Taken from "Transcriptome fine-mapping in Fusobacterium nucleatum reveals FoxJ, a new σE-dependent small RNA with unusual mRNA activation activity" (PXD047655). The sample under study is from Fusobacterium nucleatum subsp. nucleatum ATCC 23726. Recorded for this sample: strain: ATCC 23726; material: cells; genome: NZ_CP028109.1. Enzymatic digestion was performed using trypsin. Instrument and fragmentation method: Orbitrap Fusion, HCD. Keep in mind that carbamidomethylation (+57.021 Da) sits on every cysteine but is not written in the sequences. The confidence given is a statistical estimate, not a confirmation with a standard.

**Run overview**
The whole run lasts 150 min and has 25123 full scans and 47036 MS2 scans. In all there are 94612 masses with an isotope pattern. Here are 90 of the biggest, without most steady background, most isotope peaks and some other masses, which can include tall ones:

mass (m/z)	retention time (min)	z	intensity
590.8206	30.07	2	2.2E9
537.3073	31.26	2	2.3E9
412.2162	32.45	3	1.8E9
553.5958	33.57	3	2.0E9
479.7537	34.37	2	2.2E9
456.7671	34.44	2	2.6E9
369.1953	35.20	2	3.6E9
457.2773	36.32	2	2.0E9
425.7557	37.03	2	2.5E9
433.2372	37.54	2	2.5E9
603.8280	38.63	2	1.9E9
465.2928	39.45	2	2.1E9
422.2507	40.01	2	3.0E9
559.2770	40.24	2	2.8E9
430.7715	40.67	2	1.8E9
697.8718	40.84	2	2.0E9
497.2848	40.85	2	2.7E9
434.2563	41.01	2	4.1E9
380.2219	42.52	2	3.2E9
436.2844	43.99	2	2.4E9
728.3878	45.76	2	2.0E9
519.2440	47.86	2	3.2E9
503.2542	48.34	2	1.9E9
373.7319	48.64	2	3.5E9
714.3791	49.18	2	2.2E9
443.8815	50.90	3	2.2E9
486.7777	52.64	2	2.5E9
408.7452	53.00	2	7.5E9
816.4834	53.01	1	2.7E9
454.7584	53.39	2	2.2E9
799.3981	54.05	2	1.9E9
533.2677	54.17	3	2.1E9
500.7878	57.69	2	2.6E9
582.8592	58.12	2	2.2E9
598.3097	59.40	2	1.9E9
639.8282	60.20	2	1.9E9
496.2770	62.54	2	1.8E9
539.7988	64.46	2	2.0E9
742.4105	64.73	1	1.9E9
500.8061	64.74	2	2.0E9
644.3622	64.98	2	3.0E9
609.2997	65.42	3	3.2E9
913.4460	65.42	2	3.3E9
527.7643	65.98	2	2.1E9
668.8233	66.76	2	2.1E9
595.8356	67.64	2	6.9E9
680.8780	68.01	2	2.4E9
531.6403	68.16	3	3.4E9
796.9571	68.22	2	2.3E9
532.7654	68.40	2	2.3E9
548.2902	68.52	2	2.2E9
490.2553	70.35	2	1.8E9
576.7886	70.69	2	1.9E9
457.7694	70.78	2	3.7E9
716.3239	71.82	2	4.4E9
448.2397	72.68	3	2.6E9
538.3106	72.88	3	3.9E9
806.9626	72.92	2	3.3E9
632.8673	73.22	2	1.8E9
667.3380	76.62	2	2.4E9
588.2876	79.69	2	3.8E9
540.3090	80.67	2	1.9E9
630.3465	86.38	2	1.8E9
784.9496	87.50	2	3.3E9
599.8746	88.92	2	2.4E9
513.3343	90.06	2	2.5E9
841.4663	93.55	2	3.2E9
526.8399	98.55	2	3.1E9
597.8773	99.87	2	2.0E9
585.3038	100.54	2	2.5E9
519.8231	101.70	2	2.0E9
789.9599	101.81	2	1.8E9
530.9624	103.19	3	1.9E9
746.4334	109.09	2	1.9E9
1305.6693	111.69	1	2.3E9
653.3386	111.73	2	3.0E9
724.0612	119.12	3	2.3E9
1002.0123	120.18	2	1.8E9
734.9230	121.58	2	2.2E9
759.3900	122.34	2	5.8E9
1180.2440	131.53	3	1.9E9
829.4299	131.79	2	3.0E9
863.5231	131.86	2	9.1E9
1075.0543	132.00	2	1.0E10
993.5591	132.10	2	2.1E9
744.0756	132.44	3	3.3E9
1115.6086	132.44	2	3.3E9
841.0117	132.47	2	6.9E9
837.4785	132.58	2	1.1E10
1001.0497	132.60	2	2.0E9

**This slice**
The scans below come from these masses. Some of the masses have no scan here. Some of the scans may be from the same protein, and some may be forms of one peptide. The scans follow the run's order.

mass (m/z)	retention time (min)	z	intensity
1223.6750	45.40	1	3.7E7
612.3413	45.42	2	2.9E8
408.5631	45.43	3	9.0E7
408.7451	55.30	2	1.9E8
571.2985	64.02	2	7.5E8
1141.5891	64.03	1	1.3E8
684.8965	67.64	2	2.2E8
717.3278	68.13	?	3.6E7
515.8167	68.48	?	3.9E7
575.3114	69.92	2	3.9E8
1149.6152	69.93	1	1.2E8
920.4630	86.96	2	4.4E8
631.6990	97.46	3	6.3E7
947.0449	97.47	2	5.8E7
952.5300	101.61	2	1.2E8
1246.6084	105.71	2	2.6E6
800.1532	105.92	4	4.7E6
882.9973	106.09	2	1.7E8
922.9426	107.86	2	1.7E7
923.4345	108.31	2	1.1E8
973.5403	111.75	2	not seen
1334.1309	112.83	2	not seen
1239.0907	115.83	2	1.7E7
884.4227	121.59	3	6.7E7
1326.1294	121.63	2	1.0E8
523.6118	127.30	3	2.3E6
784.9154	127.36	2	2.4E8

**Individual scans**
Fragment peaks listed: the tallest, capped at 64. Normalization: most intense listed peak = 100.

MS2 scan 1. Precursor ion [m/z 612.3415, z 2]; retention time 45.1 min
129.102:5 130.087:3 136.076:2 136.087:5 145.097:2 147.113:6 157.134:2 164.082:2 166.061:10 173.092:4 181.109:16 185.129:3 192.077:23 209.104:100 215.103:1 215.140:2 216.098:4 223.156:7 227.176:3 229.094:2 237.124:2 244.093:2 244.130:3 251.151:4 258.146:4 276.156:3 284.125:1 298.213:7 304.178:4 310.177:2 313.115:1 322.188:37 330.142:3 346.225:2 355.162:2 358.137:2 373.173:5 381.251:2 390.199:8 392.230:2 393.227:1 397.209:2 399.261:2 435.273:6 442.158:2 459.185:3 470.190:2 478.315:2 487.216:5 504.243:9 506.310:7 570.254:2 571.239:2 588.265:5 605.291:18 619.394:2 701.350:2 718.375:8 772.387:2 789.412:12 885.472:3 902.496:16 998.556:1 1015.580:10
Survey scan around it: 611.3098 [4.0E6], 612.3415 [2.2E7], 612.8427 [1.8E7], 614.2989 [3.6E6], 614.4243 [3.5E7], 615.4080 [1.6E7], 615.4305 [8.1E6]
Interpreted peaks: 209.104 b2, 322.188 b3, 605.291 y5, 902.496 y8, 181.109 a2, 789.412 y7, 1015.580 y9, 504.243 y4, 390.199 y3, 718.375 y6, 506.310 b5, 223.156 int. HI-CO, 298.213 int. ILA, 147.113 y1, 435.273 b4, 129.102 y1-H2O, 588.265 y5-NH3, 487.216 y4-NH3, 373.173 y3-NH3, 251.151 int. HI, 216.098 int. TN, 304.178 b3-H2O, 258.146 y2-H2O, 276.156 y2, 227.176 int. IL, 130.087 y1-NH3, 459.185 int. TNNE, 185.129 int. LA, 885.472 y8-NH3, 330.142 int. TNN, 619.394 b6, 772.387 y7-NH3, 701.350 y6-NH3, 229.094 int. NN, 244.093 int. NE, 157.134 int. LA-CO, 358.137 int. NNE, 478.315 a5, 215.140 int. IT, 399.261 int. LAIT, 998.556 y9-NH3
Candidate: AHILAITNNEK [0.99]

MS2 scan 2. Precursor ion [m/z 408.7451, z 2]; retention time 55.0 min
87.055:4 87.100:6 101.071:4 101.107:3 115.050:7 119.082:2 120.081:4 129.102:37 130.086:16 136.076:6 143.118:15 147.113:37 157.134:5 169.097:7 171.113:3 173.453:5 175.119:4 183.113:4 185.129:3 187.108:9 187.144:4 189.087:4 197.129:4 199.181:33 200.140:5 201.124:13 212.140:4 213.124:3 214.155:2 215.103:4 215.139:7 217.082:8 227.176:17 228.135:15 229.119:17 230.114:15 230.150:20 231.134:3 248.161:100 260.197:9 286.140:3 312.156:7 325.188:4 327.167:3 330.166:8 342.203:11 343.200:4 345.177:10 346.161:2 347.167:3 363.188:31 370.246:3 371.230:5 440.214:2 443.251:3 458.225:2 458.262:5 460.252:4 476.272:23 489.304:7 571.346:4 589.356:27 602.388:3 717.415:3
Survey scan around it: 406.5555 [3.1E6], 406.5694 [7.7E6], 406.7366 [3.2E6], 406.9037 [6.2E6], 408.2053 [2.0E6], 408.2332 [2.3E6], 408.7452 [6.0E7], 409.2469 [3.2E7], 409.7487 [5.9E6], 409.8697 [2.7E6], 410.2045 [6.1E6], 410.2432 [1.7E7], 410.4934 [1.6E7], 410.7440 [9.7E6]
Interpreted peaks: 248.161 y2, 147.113 y1, 129.102 y1-H2O, 199.181 int. IL-CO, 363.188 y3, 589.356 y5, 476.272 y4, 230.150 y2-H2O, 227.176 int. IL, 229.119 int. LD, 130.086 y1-NH3, 143.118 int. GI-CO, 228.135 b3, 201.124 int. LD-CO, 342.203 int. LLD, 345.177 y3-H2O, 330.166 int. LDT, 217.082 int. DT, 115.050 b2, 312.156 int. LDT-H2O, 371.230 y7-H2O(2+), 458.262 y4-H2O, 200.140 a3, 87.055 a2, 189.087 int. DT-CO, 571.346 y5-H2O, 171.113 int. GI, 231.134 y2-NH3, 443.251 int. LLDT, 101.107 imm K, 346.161 y3-NH3
Candidate: GGILLDTK [0.50]; else GGLLLDTK [0.50]

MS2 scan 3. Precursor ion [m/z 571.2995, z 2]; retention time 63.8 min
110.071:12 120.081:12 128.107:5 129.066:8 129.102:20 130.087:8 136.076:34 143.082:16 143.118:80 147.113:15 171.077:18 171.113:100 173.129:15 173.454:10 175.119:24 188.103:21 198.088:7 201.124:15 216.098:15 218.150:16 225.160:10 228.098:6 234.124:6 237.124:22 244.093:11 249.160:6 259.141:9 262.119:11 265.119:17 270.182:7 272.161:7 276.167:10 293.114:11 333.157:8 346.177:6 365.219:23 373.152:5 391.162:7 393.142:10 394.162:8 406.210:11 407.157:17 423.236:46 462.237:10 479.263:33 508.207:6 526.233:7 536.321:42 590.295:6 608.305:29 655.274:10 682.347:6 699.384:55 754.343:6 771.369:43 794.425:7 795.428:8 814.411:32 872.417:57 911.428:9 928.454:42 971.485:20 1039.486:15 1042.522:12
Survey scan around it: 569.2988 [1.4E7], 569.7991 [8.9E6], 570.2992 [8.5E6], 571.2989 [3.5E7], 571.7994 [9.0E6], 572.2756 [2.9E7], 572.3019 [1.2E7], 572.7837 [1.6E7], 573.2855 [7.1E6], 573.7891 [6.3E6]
Interpreted peaks: 171.113 b2, 143.118 a2, 872.417 y7, 771.369 y6, 136.076 imm Y, 479.263 y4, 608.305 y5, 365.219 y3, 237.124 int. TY-CO, 129.102 y1-H2O, 971.485 y8, 265.119 int. TY, 407.157 int. YEN, 218.150 y2, 201.124 y2-NH3, 147.113 y1, 1042.522 y9, 120.081 imm F, 293.114 int. YE, 244.093 int. EN, 262.119 int. NF, 462.237 y4-NH3, 333.157 int. NFA, 130.087 y1-NH3, 394.162 int. TYE, 391.162 int. ENF, 270.182 b3, 272.161 int. AVT, 508.207 int. TYEN, 234.124 int. NF-CO, 590.295 y5-H2O, 754.343 y6-NH3, 373.152 int. ENF-H2O
Candidate: VAVTYENFAK [0.99]
Another precursor seems to contribute: NTNDYIFTR, 2+, precursor 572.27. Ions: 175.119 y1, 216.098 b2, 276.167 y2, 423.236 y3, 536.321 y4, 699.384 y5, 814.411 y6, 928.454 y7

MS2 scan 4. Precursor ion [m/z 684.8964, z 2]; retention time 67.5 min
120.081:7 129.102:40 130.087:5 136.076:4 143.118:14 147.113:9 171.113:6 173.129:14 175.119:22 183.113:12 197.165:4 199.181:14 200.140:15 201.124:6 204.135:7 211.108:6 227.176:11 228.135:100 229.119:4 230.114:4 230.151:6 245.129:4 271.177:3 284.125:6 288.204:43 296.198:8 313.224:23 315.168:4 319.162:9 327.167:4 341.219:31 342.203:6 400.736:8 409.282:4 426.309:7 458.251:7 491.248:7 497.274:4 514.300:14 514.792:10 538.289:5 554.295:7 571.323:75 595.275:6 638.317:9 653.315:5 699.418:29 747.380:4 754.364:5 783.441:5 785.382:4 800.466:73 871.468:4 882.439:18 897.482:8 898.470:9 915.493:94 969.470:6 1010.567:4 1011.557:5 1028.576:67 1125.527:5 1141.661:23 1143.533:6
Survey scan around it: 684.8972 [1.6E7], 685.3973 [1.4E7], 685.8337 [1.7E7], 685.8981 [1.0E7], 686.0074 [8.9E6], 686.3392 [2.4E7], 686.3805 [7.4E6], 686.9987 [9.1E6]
Interpreted peaks: 228.135 b3, 915.493 y8, 571.323 y5, 800.466 y7, 1028.576 y9, 288.204 y2, 341.219 b4, 699.418 y6, 313.224 a4, 1141.661 y10, 175.119 y1, 200.140 a3, 143.118 int. GI-CO, 199.181 int. IL-CO, 514.300 y4, 227.176 int. IL, 514.792 y9(2+), 898.470 y8-NH3, 400.736 y7(2+), 897.482 y8-H2O, 554.295 y5-NH3, 458.251 y8(2+), 342.203 int. LLD, 230.151 int. TK, 284.125 int. GPE, 201.124 int. LD-CO, 171.113 int. GI, 1011.557 y9-NH3, 783.441 y7-NH3, 497.274 y4-NH3, 1010.567 y9-H2O, 229.119 int. LD, 271.177 y2-NH3
Candidate: GGILLDTKGPEIR [0.50]; else GGLLLDTKGPEIR [0.50]
Another precursor seems to contribute: LNSSSPFFNTEK, 2+, precursor 685.83. Ions: 147.113 y1, 315.168 b3, 491.248 y4, 638.317 y5, 785.382 y6, 882.439 y7, 969.470 y8, 1143.533 y10

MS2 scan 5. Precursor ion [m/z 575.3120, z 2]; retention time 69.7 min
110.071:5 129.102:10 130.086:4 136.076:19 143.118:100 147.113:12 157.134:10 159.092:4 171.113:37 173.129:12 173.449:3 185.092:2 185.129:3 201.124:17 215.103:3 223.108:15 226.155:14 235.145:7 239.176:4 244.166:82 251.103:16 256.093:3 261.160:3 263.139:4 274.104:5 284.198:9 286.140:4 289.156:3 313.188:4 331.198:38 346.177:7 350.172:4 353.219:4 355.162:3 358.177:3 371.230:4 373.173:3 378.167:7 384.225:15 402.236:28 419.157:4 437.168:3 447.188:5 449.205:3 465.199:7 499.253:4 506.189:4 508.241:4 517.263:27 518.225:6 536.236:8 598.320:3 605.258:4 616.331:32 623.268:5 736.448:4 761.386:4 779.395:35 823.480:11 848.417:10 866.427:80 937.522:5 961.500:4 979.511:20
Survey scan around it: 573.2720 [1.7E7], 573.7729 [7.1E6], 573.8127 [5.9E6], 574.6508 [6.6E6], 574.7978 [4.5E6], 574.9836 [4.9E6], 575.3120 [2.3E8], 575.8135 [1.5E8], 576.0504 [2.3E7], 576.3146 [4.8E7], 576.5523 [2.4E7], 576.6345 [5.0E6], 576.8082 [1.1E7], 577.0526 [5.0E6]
Interpreted peaks: 143.118 a2, 244.166 y2, 866.427 y8, 331.198 y3, 171.113 b2, 779.395 y7, 616.331 y6, 402.236 y4, 517.263 y5, 979.511 y9, 136.076 imm Y, 201.124 int. IS, 251.103 int. SY, 223.108 int. SY-CO, 384.225 y4-H2O, 226.155 y2-H2O, 173.129 int. IS-CO, 147.113 y1, 848.417 y8-H2O, 129.102 y1-H2O, 284.198 b3, 235.145 int. YV-CO, 465.199 int. SYVD, 378.167 int. YVD, 274.104 int. DAS, 286.140 int. VDA, 350.172 int. SYV, 263.139 int. YV, 761.386 y7-H2O, 353.219 b4-H2O, 313.188 y3-H2O, 499.253 y5-H2O, 371.230 b4, 961.500 y9-H2O, 130.086 y1-NH3, 215.103 int. VD, 598.320 y6-H2O, 373.173 int. VDAS, 449.205 int. YVDA, 256.093 int. DAS-H2O, 185.092 int. SP
Candidate: GIISYVDASPK [0.99]

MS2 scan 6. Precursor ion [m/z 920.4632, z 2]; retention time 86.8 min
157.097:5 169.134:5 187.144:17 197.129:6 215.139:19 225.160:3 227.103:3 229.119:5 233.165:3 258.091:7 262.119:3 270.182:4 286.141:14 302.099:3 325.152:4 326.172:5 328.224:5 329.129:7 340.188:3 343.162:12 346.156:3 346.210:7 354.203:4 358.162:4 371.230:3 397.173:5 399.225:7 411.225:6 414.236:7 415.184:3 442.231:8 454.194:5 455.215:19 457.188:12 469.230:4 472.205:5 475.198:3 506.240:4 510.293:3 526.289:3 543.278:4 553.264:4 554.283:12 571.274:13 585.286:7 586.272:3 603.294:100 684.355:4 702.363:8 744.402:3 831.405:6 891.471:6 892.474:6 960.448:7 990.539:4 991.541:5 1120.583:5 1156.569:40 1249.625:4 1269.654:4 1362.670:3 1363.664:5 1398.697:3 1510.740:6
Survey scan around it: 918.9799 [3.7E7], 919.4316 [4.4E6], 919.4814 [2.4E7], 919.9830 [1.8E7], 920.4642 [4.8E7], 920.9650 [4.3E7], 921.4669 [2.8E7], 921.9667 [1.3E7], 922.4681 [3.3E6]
Interpreted peaks: 603.294 y5, 1156.569 y10, 455.215 int. PVEE, 286.141 b3, 571.274 b6, 457.188 int. PCAQ, 343.162 b4, 554.283 int. PVEEV, 442.231 b5, 702.363 y6, 414.236 a5, 258.091 int. PC, 399.225 int. LGVE, 329.129 int. PCA, 346.210 y3, 960.448 y8, 197.129 int. PV, 831.405 y7, 229.119 int. DL, 326.172 int. PVE, 169.134 int. PV-CO, 157.097 int. GV, 543.278 a6, 270.182 int. LGV, 553.264 b6-H2O, 506.240 y4, 325.152 b4-H2O, 1269.654 y11, 358.162 int. VEE, 684.355 b7, 340.188 int. EIP, 1398.697 y12, 586.272 y5-NH3
Candidate: GDLGVEIPVEEVPCAQK [0.99]
Another precursor seems to contribute: TIIFNEEVFTGRPADK, 2+, precursor 918.98. Ions: 215.139 b2, 328.224 b3, 744.402 y7, 891.471 y8, 990.539 y9, 1362.670 y12

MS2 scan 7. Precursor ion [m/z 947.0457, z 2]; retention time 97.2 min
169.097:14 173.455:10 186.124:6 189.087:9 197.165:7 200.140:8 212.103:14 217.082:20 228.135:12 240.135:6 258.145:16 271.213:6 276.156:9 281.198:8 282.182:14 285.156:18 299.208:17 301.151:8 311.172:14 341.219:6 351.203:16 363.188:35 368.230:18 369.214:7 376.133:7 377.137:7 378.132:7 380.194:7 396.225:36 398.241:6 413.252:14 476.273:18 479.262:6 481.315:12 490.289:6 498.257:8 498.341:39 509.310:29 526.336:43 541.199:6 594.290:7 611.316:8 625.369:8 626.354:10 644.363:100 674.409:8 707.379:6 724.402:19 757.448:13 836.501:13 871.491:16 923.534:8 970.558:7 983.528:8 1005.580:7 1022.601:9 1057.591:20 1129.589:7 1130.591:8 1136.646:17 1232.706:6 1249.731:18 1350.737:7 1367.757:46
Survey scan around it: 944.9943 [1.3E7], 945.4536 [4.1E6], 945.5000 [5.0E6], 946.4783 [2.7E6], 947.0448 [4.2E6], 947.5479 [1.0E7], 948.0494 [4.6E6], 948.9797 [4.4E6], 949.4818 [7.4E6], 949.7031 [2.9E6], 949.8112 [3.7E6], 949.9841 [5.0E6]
Interpreted peaks: 644.363 y6, 1367.757 y13, 526.336 b5, 498.341 a5, 396.225 b4-NH3, 363.188 y3, 509.310 b5-NH3, 1057.591 y10, 217.082 int. SE, 476.273 y4, 1249.731 b12, 285.156 int. GIN, 1136.646 b11, 299.208 b3, 871.491 y8, 258.145 y2-H2O, 169.097 b2-NH3, 413.252 b4, 282.182 b3-NH3, 311.172 int. PNV, 212.103 int. PN, 757.448 y7, 836.501 b8, 228.135 int. IN, 626.354 y6-H2O, 276.156 y2, 189.087 int. SE-CO, 1022.601 b10, 200.140 int. IN-CO, 611.316 int. PNVSVN, 923.534 b9, 301.151 int. NVS, 281.198 b3-H2O, 498.257 int. PALSE, 625.369 b12(2+), 369.214 int. PALS, 1005.580 b10-NH3, 970.558 y9, 1350.737 y13-NH3, 271.213 a3, 341.219 int. INL, 1232.706 b12-NH3, 398.241 int. GINL, 186.124 b2
Candidate: KGINLPNVSVNLPALSEK [0.99]

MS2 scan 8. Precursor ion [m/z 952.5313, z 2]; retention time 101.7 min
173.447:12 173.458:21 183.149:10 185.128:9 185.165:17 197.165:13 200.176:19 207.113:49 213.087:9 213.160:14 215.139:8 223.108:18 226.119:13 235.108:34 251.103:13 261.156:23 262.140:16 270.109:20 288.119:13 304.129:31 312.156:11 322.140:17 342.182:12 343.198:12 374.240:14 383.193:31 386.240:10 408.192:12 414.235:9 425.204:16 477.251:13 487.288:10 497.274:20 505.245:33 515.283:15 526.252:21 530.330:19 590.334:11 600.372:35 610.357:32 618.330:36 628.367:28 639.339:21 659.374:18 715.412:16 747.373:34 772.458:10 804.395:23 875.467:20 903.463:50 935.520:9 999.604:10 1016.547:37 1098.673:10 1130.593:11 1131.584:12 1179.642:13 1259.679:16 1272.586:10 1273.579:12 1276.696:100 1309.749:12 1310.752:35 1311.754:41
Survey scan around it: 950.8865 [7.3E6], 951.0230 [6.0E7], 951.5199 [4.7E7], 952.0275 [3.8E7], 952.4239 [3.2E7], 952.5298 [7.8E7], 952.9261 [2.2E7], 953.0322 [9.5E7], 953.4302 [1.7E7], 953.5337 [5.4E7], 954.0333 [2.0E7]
Interpreted peaks: 1276.696 y11, 618.330 int. PPFYI, 600.372 a6, 747.373 int. PPFYIE, 505.245 int. PPFY, 610.357 b6-H2O, 628.367 b6, 261.156 y2, 497.274 b5-H2O, 270.109 int. DAT-H2O, 530.330 y5, 200.176 a2, 659.374 y6, 1259.679 y11-NH3, 515.283 b5, 374.240 y3, 1179.642 y10, 288.119 int. DAT, 343.198 b3, 342.182 int. PPF, 408.192 int. PFY, 772.458 y7, 487.288 a5, 386.240 a4, 935.520 y8, 414.235 b4
Candidate: KVDATIPPFYIEGVINK [0.99]

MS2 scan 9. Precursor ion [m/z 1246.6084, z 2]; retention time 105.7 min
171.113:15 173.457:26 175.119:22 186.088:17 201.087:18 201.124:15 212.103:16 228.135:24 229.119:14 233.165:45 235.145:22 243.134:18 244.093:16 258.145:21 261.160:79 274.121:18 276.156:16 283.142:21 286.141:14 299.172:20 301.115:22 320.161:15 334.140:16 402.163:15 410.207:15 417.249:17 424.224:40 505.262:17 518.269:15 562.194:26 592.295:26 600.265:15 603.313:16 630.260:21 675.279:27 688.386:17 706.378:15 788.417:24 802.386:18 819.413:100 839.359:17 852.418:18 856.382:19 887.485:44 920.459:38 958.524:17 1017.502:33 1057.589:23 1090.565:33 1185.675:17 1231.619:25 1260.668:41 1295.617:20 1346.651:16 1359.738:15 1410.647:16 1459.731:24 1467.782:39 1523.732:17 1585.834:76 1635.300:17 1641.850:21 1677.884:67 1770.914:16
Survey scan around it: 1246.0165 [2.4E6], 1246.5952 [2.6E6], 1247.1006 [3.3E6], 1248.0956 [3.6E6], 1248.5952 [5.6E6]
Interpreted peaks: 887.485 y9-CH4SO, 592.295 y6, 1231.619 y13-CH4SO, 788.417 y8-CH4SO, 1459.731 y15-CH4SO, 1295.617 y13, 856.382 b9, 201.087 b2, 852.418 y8, 839.359 b9-NH3, 505.262 y5, 958.524 y10-CH4SO, 1523.732 y15, 1346.651 y14-CH4SO, 1410.647 y14, 201.124 y2-NH3, 600.265 b6
Candidate: AEANDVANAILDGTDAVM(ox)LSGETAK [0.65]; else AEANDVANAIIDGTDAVM(ox)LSGETAK [0.25]

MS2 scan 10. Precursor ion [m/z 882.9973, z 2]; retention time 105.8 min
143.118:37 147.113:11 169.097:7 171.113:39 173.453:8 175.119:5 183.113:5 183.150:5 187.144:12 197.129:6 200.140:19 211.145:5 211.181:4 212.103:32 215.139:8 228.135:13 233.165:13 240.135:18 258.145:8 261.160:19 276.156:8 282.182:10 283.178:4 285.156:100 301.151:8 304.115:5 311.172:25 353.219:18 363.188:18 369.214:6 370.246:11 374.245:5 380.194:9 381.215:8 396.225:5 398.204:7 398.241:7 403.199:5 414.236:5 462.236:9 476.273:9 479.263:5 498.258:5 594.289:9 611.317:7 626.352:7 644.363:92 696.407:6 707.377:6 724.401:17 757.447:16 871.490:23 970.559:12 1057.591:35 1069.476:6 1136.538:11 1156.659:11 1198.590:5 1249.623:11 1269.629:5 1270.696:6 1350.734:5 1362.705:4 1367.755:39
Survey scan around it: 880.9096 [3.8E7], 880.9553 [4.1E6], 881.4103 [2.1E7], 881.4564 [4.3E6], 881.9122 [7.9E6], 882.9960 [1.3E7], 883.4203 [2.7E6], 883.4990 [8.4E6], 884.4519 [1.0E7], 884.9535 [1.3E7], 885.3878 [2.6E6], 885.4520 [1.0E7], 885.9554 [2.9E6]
Against scan 7, the neutral mass is about 128.10 Da lighter. Recurring here: that scan's y3, y4, y6, y7, y8, y9, y10 and y13. Shifted by that mass: that scan's b3 to 171.113 (b2 here), b4 to 285.156 (b3 here), b5 to 398.241 (b4 here).
Interpreted peaks: 285.156 b3, 644.363 y6, 1367.755 y13, 171.113 b2, 143.118 a2, 1057.591 y10, 212.103 int. PN, 311.172 int. PNV, 871.490 y8, 200.140 int. IN-CO, 363.188 y3, 757.447 y7, 228.135 int. IN, 970.559 y9, 1156.659 y11, 147.113 y1, 370.246 a4, 282.182 int. LPA, 476.273 y4, 381.215 b4-NH3, 258.145 y2-H2O, 301.151 int. NVS, 276.156 y2, 626.352 y6-H2O, 169.097 int. PA, 611.317 int. PNVSVN, 398.204 int. PNVS, 398.241 b4, 369.214 int. PALS, 1270.696 y12, 498.258 int. PALSE, 211.145 int. LP, 183.150 int. LP-CO, 414.236 int. SVNL, 1350.734 y13-NH3, 396.225 int. NLPA
Candidate: GINLPNVSVNLPALSEK [0.99]

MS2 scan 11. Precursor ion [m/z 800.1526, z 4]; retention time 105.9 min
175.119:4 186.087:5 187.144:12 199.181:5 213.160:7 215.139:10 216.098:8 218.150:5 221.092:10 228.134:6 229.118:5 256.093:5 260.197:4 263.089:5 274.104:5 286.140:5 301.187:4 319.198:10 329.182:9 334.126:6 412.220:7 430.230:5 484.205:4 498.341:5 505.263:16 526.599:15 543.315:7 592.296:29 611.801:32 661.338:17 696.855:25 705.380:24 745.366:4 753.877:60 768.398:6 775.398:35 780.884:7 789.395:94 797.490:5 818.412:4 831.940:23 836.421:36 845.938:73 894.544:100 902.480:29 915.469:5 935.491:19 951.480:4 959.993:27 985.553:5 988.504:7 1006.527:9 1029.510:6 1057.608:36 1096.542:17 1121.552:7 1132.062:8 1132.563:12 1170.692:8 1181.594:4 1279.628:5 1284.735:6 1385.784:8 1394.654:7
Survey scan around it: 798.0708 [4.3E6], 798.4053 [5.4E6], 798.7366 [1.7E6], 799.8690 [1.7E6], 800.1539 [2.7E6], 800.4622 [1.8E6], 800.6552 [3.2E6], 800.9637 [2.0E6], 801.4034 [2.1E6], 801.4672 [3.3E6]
Interpreted peaks: 789.395 b15(2+), 845.938 b16(2+), 753.877 b14(2+), 836.421 y8, 611.801 b11(2+), 592.296 y6, 902.480 b17(2+), 959.993 b18(2+), 696.855 b13(2+), 705.380 y7, 935.491 y9, 661.338 b12(2+), 1096.542 b21(2+), 505.263 y5, 526.599 b15(3+), 1132.563 b22(2+) iso1, 319.198 y3, 1006.527 y10, 1132.062 b22(2+), 780.884 b15-NH3(2+), 1121.552 y11, 988.504 b19(2+), 1394.654 y14, 1279.628 y13, 286.140 int. DVA, 186.087 int. AN, 256.093 int. DGT-H2O, 218.150 y2, 274.104 int. DGT, 229.118 int. LD, 430.230 y4-H2O, 951.480 b18-NH3(2+), 745.366 b14-NH3(2+), 818.412 y8-H2O, 301.187 y3-H2O, 1181.594 b23(2+)
Candidate: NPRPTRAEANDVANAILDGTDAVMLSGETAK [0.50]; else NPRPTRAEANDVANAIIDGTDAVMLSGETAK [0.50]

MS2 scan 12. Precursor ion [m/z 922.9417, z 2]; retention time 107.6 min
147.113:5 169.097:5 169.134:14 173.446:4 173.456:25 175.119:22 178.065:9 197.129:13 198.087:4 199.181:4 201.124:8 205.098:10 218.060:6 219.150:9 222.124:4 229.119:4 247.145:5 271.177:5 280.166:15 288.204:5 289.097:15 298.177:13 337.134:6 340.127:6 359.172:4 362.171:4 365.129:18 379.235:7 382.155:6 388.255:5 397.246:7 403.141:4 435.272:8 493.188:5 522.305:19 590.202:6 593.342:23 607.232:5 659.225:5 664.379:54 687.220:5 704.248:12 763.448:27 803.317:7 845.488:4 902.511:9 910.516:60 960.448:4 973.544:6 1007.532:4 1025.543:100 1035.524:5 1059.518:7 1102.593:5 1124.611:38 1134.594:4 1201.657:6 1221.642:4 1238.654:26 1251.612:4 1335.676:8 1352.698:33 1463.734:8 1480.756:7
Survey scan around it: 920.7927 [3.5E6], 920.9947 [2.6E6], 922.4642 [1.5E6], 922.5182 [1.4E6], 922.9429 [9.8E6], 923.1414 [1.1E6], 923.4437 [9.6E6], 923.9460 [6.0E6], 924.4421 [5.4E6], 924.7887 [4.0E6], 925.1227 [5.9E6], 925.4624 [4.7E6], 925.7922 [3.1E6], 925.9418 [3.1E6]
Interpreted peaks: 1025.543 y9, 910.516 y8, 664.379 y6, 1124.611 y10, 1352.698 y12, 763.448 y7, 1238.654 y11, 593.342 y5, 175.119 y1, 522.305 y4, 365.129 b3, 289.097 int. CQ, 704.248 b6-NH3, 205.098 b2, 219.150 int. FV-CO, 435.272 y3, 1463.734 y13-NH3, 1335.676 y12-NH3, 1480.756 y13, 803.317 b7-NH3, 337.134 a3, 590.202 b5-NH3, 218.060 int. GC, 493.188 b4, 271.177 y2-NH3, 247.145 int. FV, 288.204 y2, 607.232 b5, 362.171 int. VDF, 403.141 int. CQN, 1007.532 y9-H2O
Candidate: FGCQNNVDFVAASFIR [0.99]

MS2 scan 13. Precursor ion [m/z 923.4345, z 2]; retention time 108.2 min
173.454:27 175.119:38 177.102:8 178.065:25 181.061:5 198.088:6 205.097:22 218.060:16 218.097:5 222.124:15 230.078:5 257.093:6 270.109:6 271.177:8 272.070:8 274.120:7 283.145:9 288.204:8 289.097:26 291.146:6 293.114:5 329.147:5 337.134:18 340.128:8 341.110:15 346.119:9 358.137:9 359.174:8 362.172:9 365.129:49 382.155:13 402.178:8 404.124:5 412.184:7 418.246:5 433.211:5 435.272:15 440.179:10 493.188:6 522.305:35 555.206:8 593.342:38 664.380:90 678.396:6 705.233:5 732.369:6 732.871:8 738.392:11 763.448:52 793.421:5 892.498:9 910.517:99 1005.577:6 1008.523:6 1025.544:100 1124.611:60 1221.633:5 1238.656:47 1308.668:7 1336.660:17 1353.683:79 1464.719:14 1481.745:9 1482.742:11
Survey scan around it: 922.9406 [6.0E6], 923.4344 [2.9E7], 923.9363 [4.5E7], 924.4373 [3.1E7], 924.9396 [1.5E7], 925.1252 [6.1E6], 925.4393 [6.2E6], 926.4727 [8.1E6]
Against scan 12, this peptide measures about 0.99 Da heavier. The peaks in common include that scan's y4, y5, y6, y7, y8, y9, y10 and y11. Moved by the same mass: that scan's y12 to 1353.683, y13 to 1481.745.
Interpreted peaks: 1025.544 y9, 910.517 y8, 664.380 y6, 1353.683 y12, 1124.611 y10, 763.448 y7, 365.129 b3, 1238.656 y11, 175.119 y1, 593.342 y5, 522.305 y4, 289.097 int. CQ, 205.097 b2, 337.134 a3, 1336.660 y12-NH3, 218.060 int. GC, 435.272 y3, 1464.719 y13-NH3, 1482.742 y13 iso1, 892.498 y8-H2O, 1481.745 y13, 346.119 int. GCQ, 362.172 int. VDF, 358.137 int. QN(deam)N, 732.871 y13-H2O(2+) iso1, 288.204 y2, 271.177 y2-NH3, 177.102 a2, 493.188 b4, 732.369 y13-H2O(2+), 1008.523 y9-NH3, 404.124 int. CQN(deam), 418.246 y3-NH3, 705.233 b6-NH3, 329.147 int. N(deam)NV, 433.211 int. DFVA, 230.078 int. N(deam)N, 1221.633 y11-NH3
Candidate: FGCQN(deam)NVDFVAASFIR [0.98]

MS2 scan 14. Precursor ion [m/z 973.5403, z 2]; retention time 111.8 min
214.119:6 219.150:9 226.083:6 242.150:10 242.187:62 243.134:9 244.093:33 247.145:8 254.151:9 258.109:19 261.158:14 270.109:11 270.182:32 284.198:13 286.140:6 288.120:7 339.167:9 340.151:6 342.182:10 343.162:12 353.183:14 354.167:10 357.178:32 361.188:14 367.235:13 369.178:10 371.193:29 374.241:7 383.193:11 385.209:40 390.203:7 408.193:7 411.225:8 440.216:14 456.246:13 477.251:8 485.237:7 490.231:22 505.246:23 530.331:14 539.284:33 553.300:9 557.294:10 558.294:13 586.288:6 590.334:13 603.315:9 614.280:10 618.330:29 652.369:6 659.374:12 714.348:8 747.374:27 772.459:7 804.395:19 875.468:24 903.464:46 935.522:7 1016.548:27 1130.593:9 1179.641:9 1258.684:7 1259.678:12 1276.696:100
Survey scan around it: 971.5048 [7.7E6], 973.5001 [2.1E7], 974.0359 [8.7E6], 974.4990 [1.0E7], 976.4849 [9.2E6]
Compared with scan 8, this peptide measures about 42.02 Da heavier. The peaks in common include that scan's y2, y3, y5, y6, y7, y8, y10 and y11. Moved by the same mass: scan 8's b3 to 385.209, b4 to 456.246, b5 to 557.294.
Interpreted peaks: 1276.696 y11, 242.187 a2, 385.209 b3, 539.284 b5-H2O, 270.182 b2, 618.330 int. PPFYI, 747.374 int. PPFYIE, 505.246 int. PPFY, 530.331 y5, 261.158 y2, 456.246 b4, 659.374 y6, 1259.678 y11-NH3, 270.109 int. DAT-H2O, 557.294 b5, 342.182 int. PPF, 1179.641 y10, 772.459 y7, 935.522 y8, 374.241 y3, 288.120 int. DAT, 408.193 int. PFY, 1258.684 y11-H2O, 652.369 b6-H2O, 286.140 int. VDA
Candidate: K(ac)VDATIPPFYIEGVINK [0.75]; else (ac)-KVDATIPPFYIEGVINK [0.15]

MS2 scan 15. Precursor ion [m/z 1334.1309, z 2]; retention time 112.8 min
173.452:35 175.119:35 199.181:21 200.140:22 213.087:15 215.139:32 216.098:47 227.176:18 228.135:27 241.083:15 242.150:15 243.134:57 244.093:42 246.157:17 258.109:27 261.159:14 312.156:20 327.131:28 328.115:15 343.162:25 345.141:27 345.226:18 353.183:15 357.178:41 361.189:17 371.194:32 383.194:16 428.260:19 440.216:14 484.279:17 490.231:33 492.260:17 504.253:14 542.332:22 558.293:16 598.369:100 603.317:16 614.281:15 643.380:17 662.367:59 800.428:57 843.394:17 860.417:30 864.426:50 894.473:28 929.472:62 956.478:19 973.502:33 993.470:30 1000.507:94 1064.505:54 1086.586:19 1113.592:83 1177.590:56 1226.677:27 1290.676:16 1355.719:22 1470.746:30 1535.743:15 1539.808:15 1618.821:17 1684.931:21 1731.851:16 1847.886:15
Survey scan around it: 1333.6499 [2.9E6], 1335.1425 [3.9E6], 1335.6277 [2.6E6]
Interpreted peaks: 598.369 y6-CH4SO, 1000.507 y10-CH4SO, 1113.592 y11-CH4SO, 929.472 y9-CH4SO, 662.367 y6, 243.134 b2, 800.428 y8-CH4SO, 1177.590 y11, 1064.505 y10, 864.426 y8, 175.119 y1, 490.231 int. LDNF, 215.139 a2, 993.470 y9, 1470.746 y14-CH4SO, 327.131 int. ESQ-H2O, 1226.677 y12-CH4SO, 345.141 int. ESQ, 343.162 int. LDN, 1355.719 y13-CH4SO, 312.156 b3-H2O, 428.260 y4-CH4SO, 345.226 y3, 492.260 y4, 246.157 y2, 1731.851 y16-CH4SO, 1290.676 y12, 440.216 b4-H2O
Candidate: IESQEGLDNFDEILAESDGIM(ox)VAR [0.90]

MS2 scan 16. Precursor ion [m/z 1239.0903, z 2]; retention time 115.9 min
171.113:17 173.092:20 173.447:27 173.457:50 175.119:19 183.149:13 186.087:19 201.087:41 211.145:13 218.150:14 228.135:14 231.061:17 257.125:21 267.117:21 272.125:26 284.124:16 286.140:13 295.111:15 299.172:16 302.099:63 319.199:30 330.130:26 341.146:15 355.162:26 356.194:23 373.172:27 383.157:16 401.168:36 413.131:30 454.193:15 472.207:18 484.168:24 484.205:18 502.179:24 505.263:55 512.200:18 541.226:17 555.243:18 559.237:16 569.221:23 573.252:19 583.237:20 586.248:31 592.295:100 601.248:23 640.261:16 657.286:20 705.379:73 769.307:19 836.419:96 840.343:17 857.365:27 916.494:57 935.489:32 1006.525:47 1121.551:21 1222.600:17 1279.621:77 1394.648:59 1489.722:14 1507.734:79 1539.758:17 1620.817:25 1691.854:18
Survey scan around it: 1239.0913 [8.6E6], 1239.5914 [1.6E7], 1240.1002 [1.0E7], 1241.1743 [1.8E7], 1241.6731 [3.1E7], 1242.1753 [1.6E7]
Interpreted peaks: 592.295 y6, 836.419 y8, 1507.734 y15, 1279.621 y13, 705.379 y7, 302.099 int. AN(deam)D, 1394.648 y14, 505.263 y5, 1006.525 y10, 201.087 b2, 401.168 int. AN(deam)DV, 935.489 y9, 319.199 y3, 857.365 b9, 272.125 b3, 330.130 int. N(deam)DV, 1620.817 y16, 484.168 b5-H2O, 502.179 b5, 601.248 b6, 356.194 int. VANA, 1121.551 y11, 257.125 int. ANA, 173.092 a2, 583.237 b6-H2O, 573.252 a6, 186.087 int. AN, 769.307 b8-NH3, 1691.854 y17, 231.061 int. N(deam)D, 1222.600 y12, 171.113 int. VA, 840.343 b9-NH3, 299.172 int. NAI, 1489.722 y15-H2O, 218.150 y2, 286.140 int. DVA
Candidate: AEAN(deam)DVANAILDGTDAVMLSGETAK [0.70]; else AEAN(deam)DVANAIIDGTDAVMLSGETAK [0.30]

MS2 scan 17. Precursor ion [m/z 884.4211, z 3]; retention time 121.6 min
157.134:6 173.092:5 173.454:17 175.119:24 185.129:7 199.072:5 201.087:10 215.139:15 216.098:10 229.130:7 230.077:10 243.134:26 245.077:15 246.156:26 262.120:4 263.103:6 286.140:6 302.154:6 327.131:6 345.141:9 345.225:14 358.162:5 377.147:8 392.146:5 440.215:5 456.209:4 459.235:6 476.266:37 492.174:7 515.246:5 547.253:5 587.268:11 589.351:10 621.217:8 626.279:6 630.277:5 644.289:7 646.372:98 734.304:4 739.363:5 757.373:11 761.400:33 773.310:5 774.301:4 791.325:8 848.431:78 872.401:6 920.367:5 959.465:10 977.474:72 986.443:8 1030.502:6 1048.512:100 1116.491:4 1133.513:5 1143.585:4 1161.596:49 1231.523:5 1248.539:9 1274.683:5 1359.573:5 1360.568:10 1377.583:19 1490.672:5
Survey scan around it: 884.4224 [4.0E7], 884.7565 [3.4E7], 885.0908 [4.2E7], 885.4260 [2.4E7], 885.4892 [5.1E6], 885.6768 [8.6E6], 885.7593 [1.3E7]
Compared with scan 15, the neutral mass is about 16.01 Da lighter. Shared peaks include scan 15's b2, y1, y2 and y3. Moved by the same mass: scan 15's y4 to 476.266, y6 to 646.372, y8 to 848.431, y9 to 977.474, y10 to 1048.512.
Interpreted peaks: 1048.512 y10, 646.372 y6, 848.431 y8, 977.474 y9, 1161.596 y11, 476.266 y4, 761.400 y7, 246.156 y2, 243.134 b2, 175.119 y1, 1377.583 b12, 215.139 a2, 245.077 int. DE, 345.225 y3, 757.373 b7, 587.268 b5, 230.077 int. DN, 959.465 y9-H2O, 1360.568 b12-NH3, 589.351 y5, 216.098 int. SQ, 201.087 int. AE, 1248.539 b11, 345.141 int. ESQ, 377.147 int. DNF, 986.443 b9, 229.130 y2-NH3, 185.129 int. LA, 644.289 b6, 492.174 int. DNFD, 872.401 b8, 626.279 b6-H2O, 1030.502 y10-H2O, 459.235 y4-NH3, 286.140 int. GLD, 302.154 int. GIM, 327.131 int. ESQ-H2O, 157.134 int. LA-CO, 263.103 int. FD, 392.146 int. FDE, 1231.523 b11-NH3, 739.363 b7-H2O, 1359.573 b12-H2O, 173.092 int. AE-CO, 1274.683 y12, 440.215 b4-H2O, 1490.672 b13, 1133.513 b10, 358.162 int. DEI, 1143.585 y11-H2O, 262.120 int. NF, 1116.491 b10-NH3
Candidate: IESQEGLDNFDEILAESDGIMVAR [0.99]

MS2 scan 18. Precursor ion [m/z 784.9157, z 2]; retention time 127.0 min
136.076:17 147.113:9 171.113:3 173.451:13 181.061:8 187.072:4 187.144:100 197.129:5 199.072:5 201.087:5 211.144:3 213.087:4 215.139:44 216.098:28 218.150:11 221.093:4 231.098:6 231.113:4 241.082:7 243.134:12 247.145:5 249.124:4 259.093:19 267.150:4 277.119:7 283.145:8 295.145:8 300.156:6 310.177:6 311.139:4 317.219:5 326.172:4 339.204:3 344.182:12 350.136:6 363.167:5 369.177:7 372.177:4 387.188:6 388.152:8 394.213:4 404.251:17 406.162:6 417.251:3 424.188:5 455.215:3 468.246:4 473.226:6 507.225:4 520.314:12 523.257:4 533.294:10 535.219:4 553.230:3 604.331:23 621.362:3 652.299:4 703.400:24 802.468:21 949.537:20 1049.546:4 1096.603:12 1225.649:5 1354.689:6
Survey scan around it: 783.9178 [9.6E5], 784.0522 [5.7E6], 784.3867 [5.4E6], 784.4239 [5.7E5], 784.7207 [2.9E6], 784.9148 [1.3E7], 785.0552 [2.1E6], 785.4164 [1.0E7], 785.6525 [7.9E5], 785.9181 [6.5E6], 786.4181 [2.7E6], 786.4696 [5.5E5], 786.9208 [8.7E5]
Interpreted peaks: 187.144 a2, 215.139 b2, 703.400 y7, 604.331 y6, 802.468 y8, 949.537 y9, 259.093 int. EE, 404.251 y4, 344.182 b3, 243.134 int. LE, 1096.603 y10, 218.150 y2, 533.294 y5, 147.113 y1, 388.152 int. EEF-H2O, 295.145 int. FF, 241.082 int. EE-H2O, 277.119 int. EF, 473.226 b4, 1354.689 y12, 231.098 int. EE-CO, 387.188 int. VAES, 300.156 int. VAE, 406.162 int. EEF, 1225.649 y11, 317.219 y3, 424.188 int. EFF, 247.145 int. FV, 201.087 int. AE, 197.129 b2-H2O, 394.213 int. FFV, 523.257 int. EFFV, 372.177 int. LEE, 326.172 b3-H2O, 267.150 int. FF-CO, 249.124 int. EF-CO, 417.251 int. FVVA, 455.215 b4-H2O, 553.230 int. EEFF, 171.113 int. VA
Candidate: TLEEFFVVAESVAK [0.99]

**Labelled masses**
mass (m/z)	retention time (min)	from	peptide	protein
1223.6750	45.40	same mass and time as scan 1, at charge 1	AHILAITNNEK	pyk
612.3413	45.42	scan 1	AHILAITNNEK	pyk
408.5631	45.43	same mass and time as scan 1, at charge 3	AHILAITNNEK	pyk
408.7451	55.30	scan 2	GGILLDTK (I or L uncertain)	pyk
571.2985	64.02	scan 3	VAVTYENFAK	pyk
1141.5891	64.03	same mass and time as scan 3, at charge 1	VAVTYENFAK	pyk
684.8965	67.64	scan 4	GGILLDTKGPEIR (I or L uncertain)	pyk
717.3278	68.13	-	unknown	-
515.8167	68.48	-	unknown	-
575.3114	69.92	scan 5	GIISYVDASPK	pyk
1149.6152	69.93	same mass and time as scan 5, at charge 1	GIISYVDASPK	pyk
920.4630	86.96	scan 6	GDLGVEIPVEEVPCAQK	pyk
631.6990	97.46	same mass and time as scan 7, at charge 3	KGINLPNVSVNLPALSEK	pyk
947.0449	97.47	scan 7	KGINLPNVSVNLPALSEK	pyk
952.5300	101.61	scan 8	KVDATIPPFYIEGVINK	pyk
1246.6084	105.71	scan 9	AEANDVANAILDGTDAVM(ox)LSGETAK (I or L uncertain)	pyk
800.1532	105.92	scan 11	NPRPTRAEANDVANAILDGTDAVMLSGETAK (I or L uncertain)	pyk
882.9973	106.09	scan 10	GINLPNVSVNLPALSEK	pyk
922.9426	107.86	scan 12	FGCQNNVDFVAASFIR	pyk
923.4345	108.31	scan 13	FGCQN(deam)NVDFVAASFIR	pyk
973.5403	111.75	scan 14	K(ac)VDATIPPFYIEGVINK (site uncertain)	pyk
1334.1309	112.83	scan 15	IESQEGLDNFDEILAESDGIM(ox)VAR	pyk
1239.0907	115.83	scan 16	AEAN(deam)DVANAILDGTDAVMLSGETAK (I or L uncertain)	pyk
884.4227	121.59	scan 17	IESQEGLDNFDEILAESDGIMVAR	pyk
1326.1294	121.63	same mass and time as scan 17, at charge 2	IESQEGLDNFDEILAESDGIMVAR	pyk
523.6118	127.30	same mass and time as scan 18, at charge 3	TLEEFFVVAESVAK	pyk
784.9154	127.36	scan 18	TLEEFFVVAESVAK	pyk

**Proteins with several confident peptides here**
- Scans 1, 2, 3, 4, 5, 6, 7, 8, 9, 10, 11, 12, 13, 14, 15, 16, 17 and 18: 14 peptides of Pyruvate kinase (pyk, D5RFQ4). These scans cover residues 64-76, 109-118, 159-176, 183-198, 224-264, 290-320, 337-353, 396-406 and 416-440 of its 475 residues.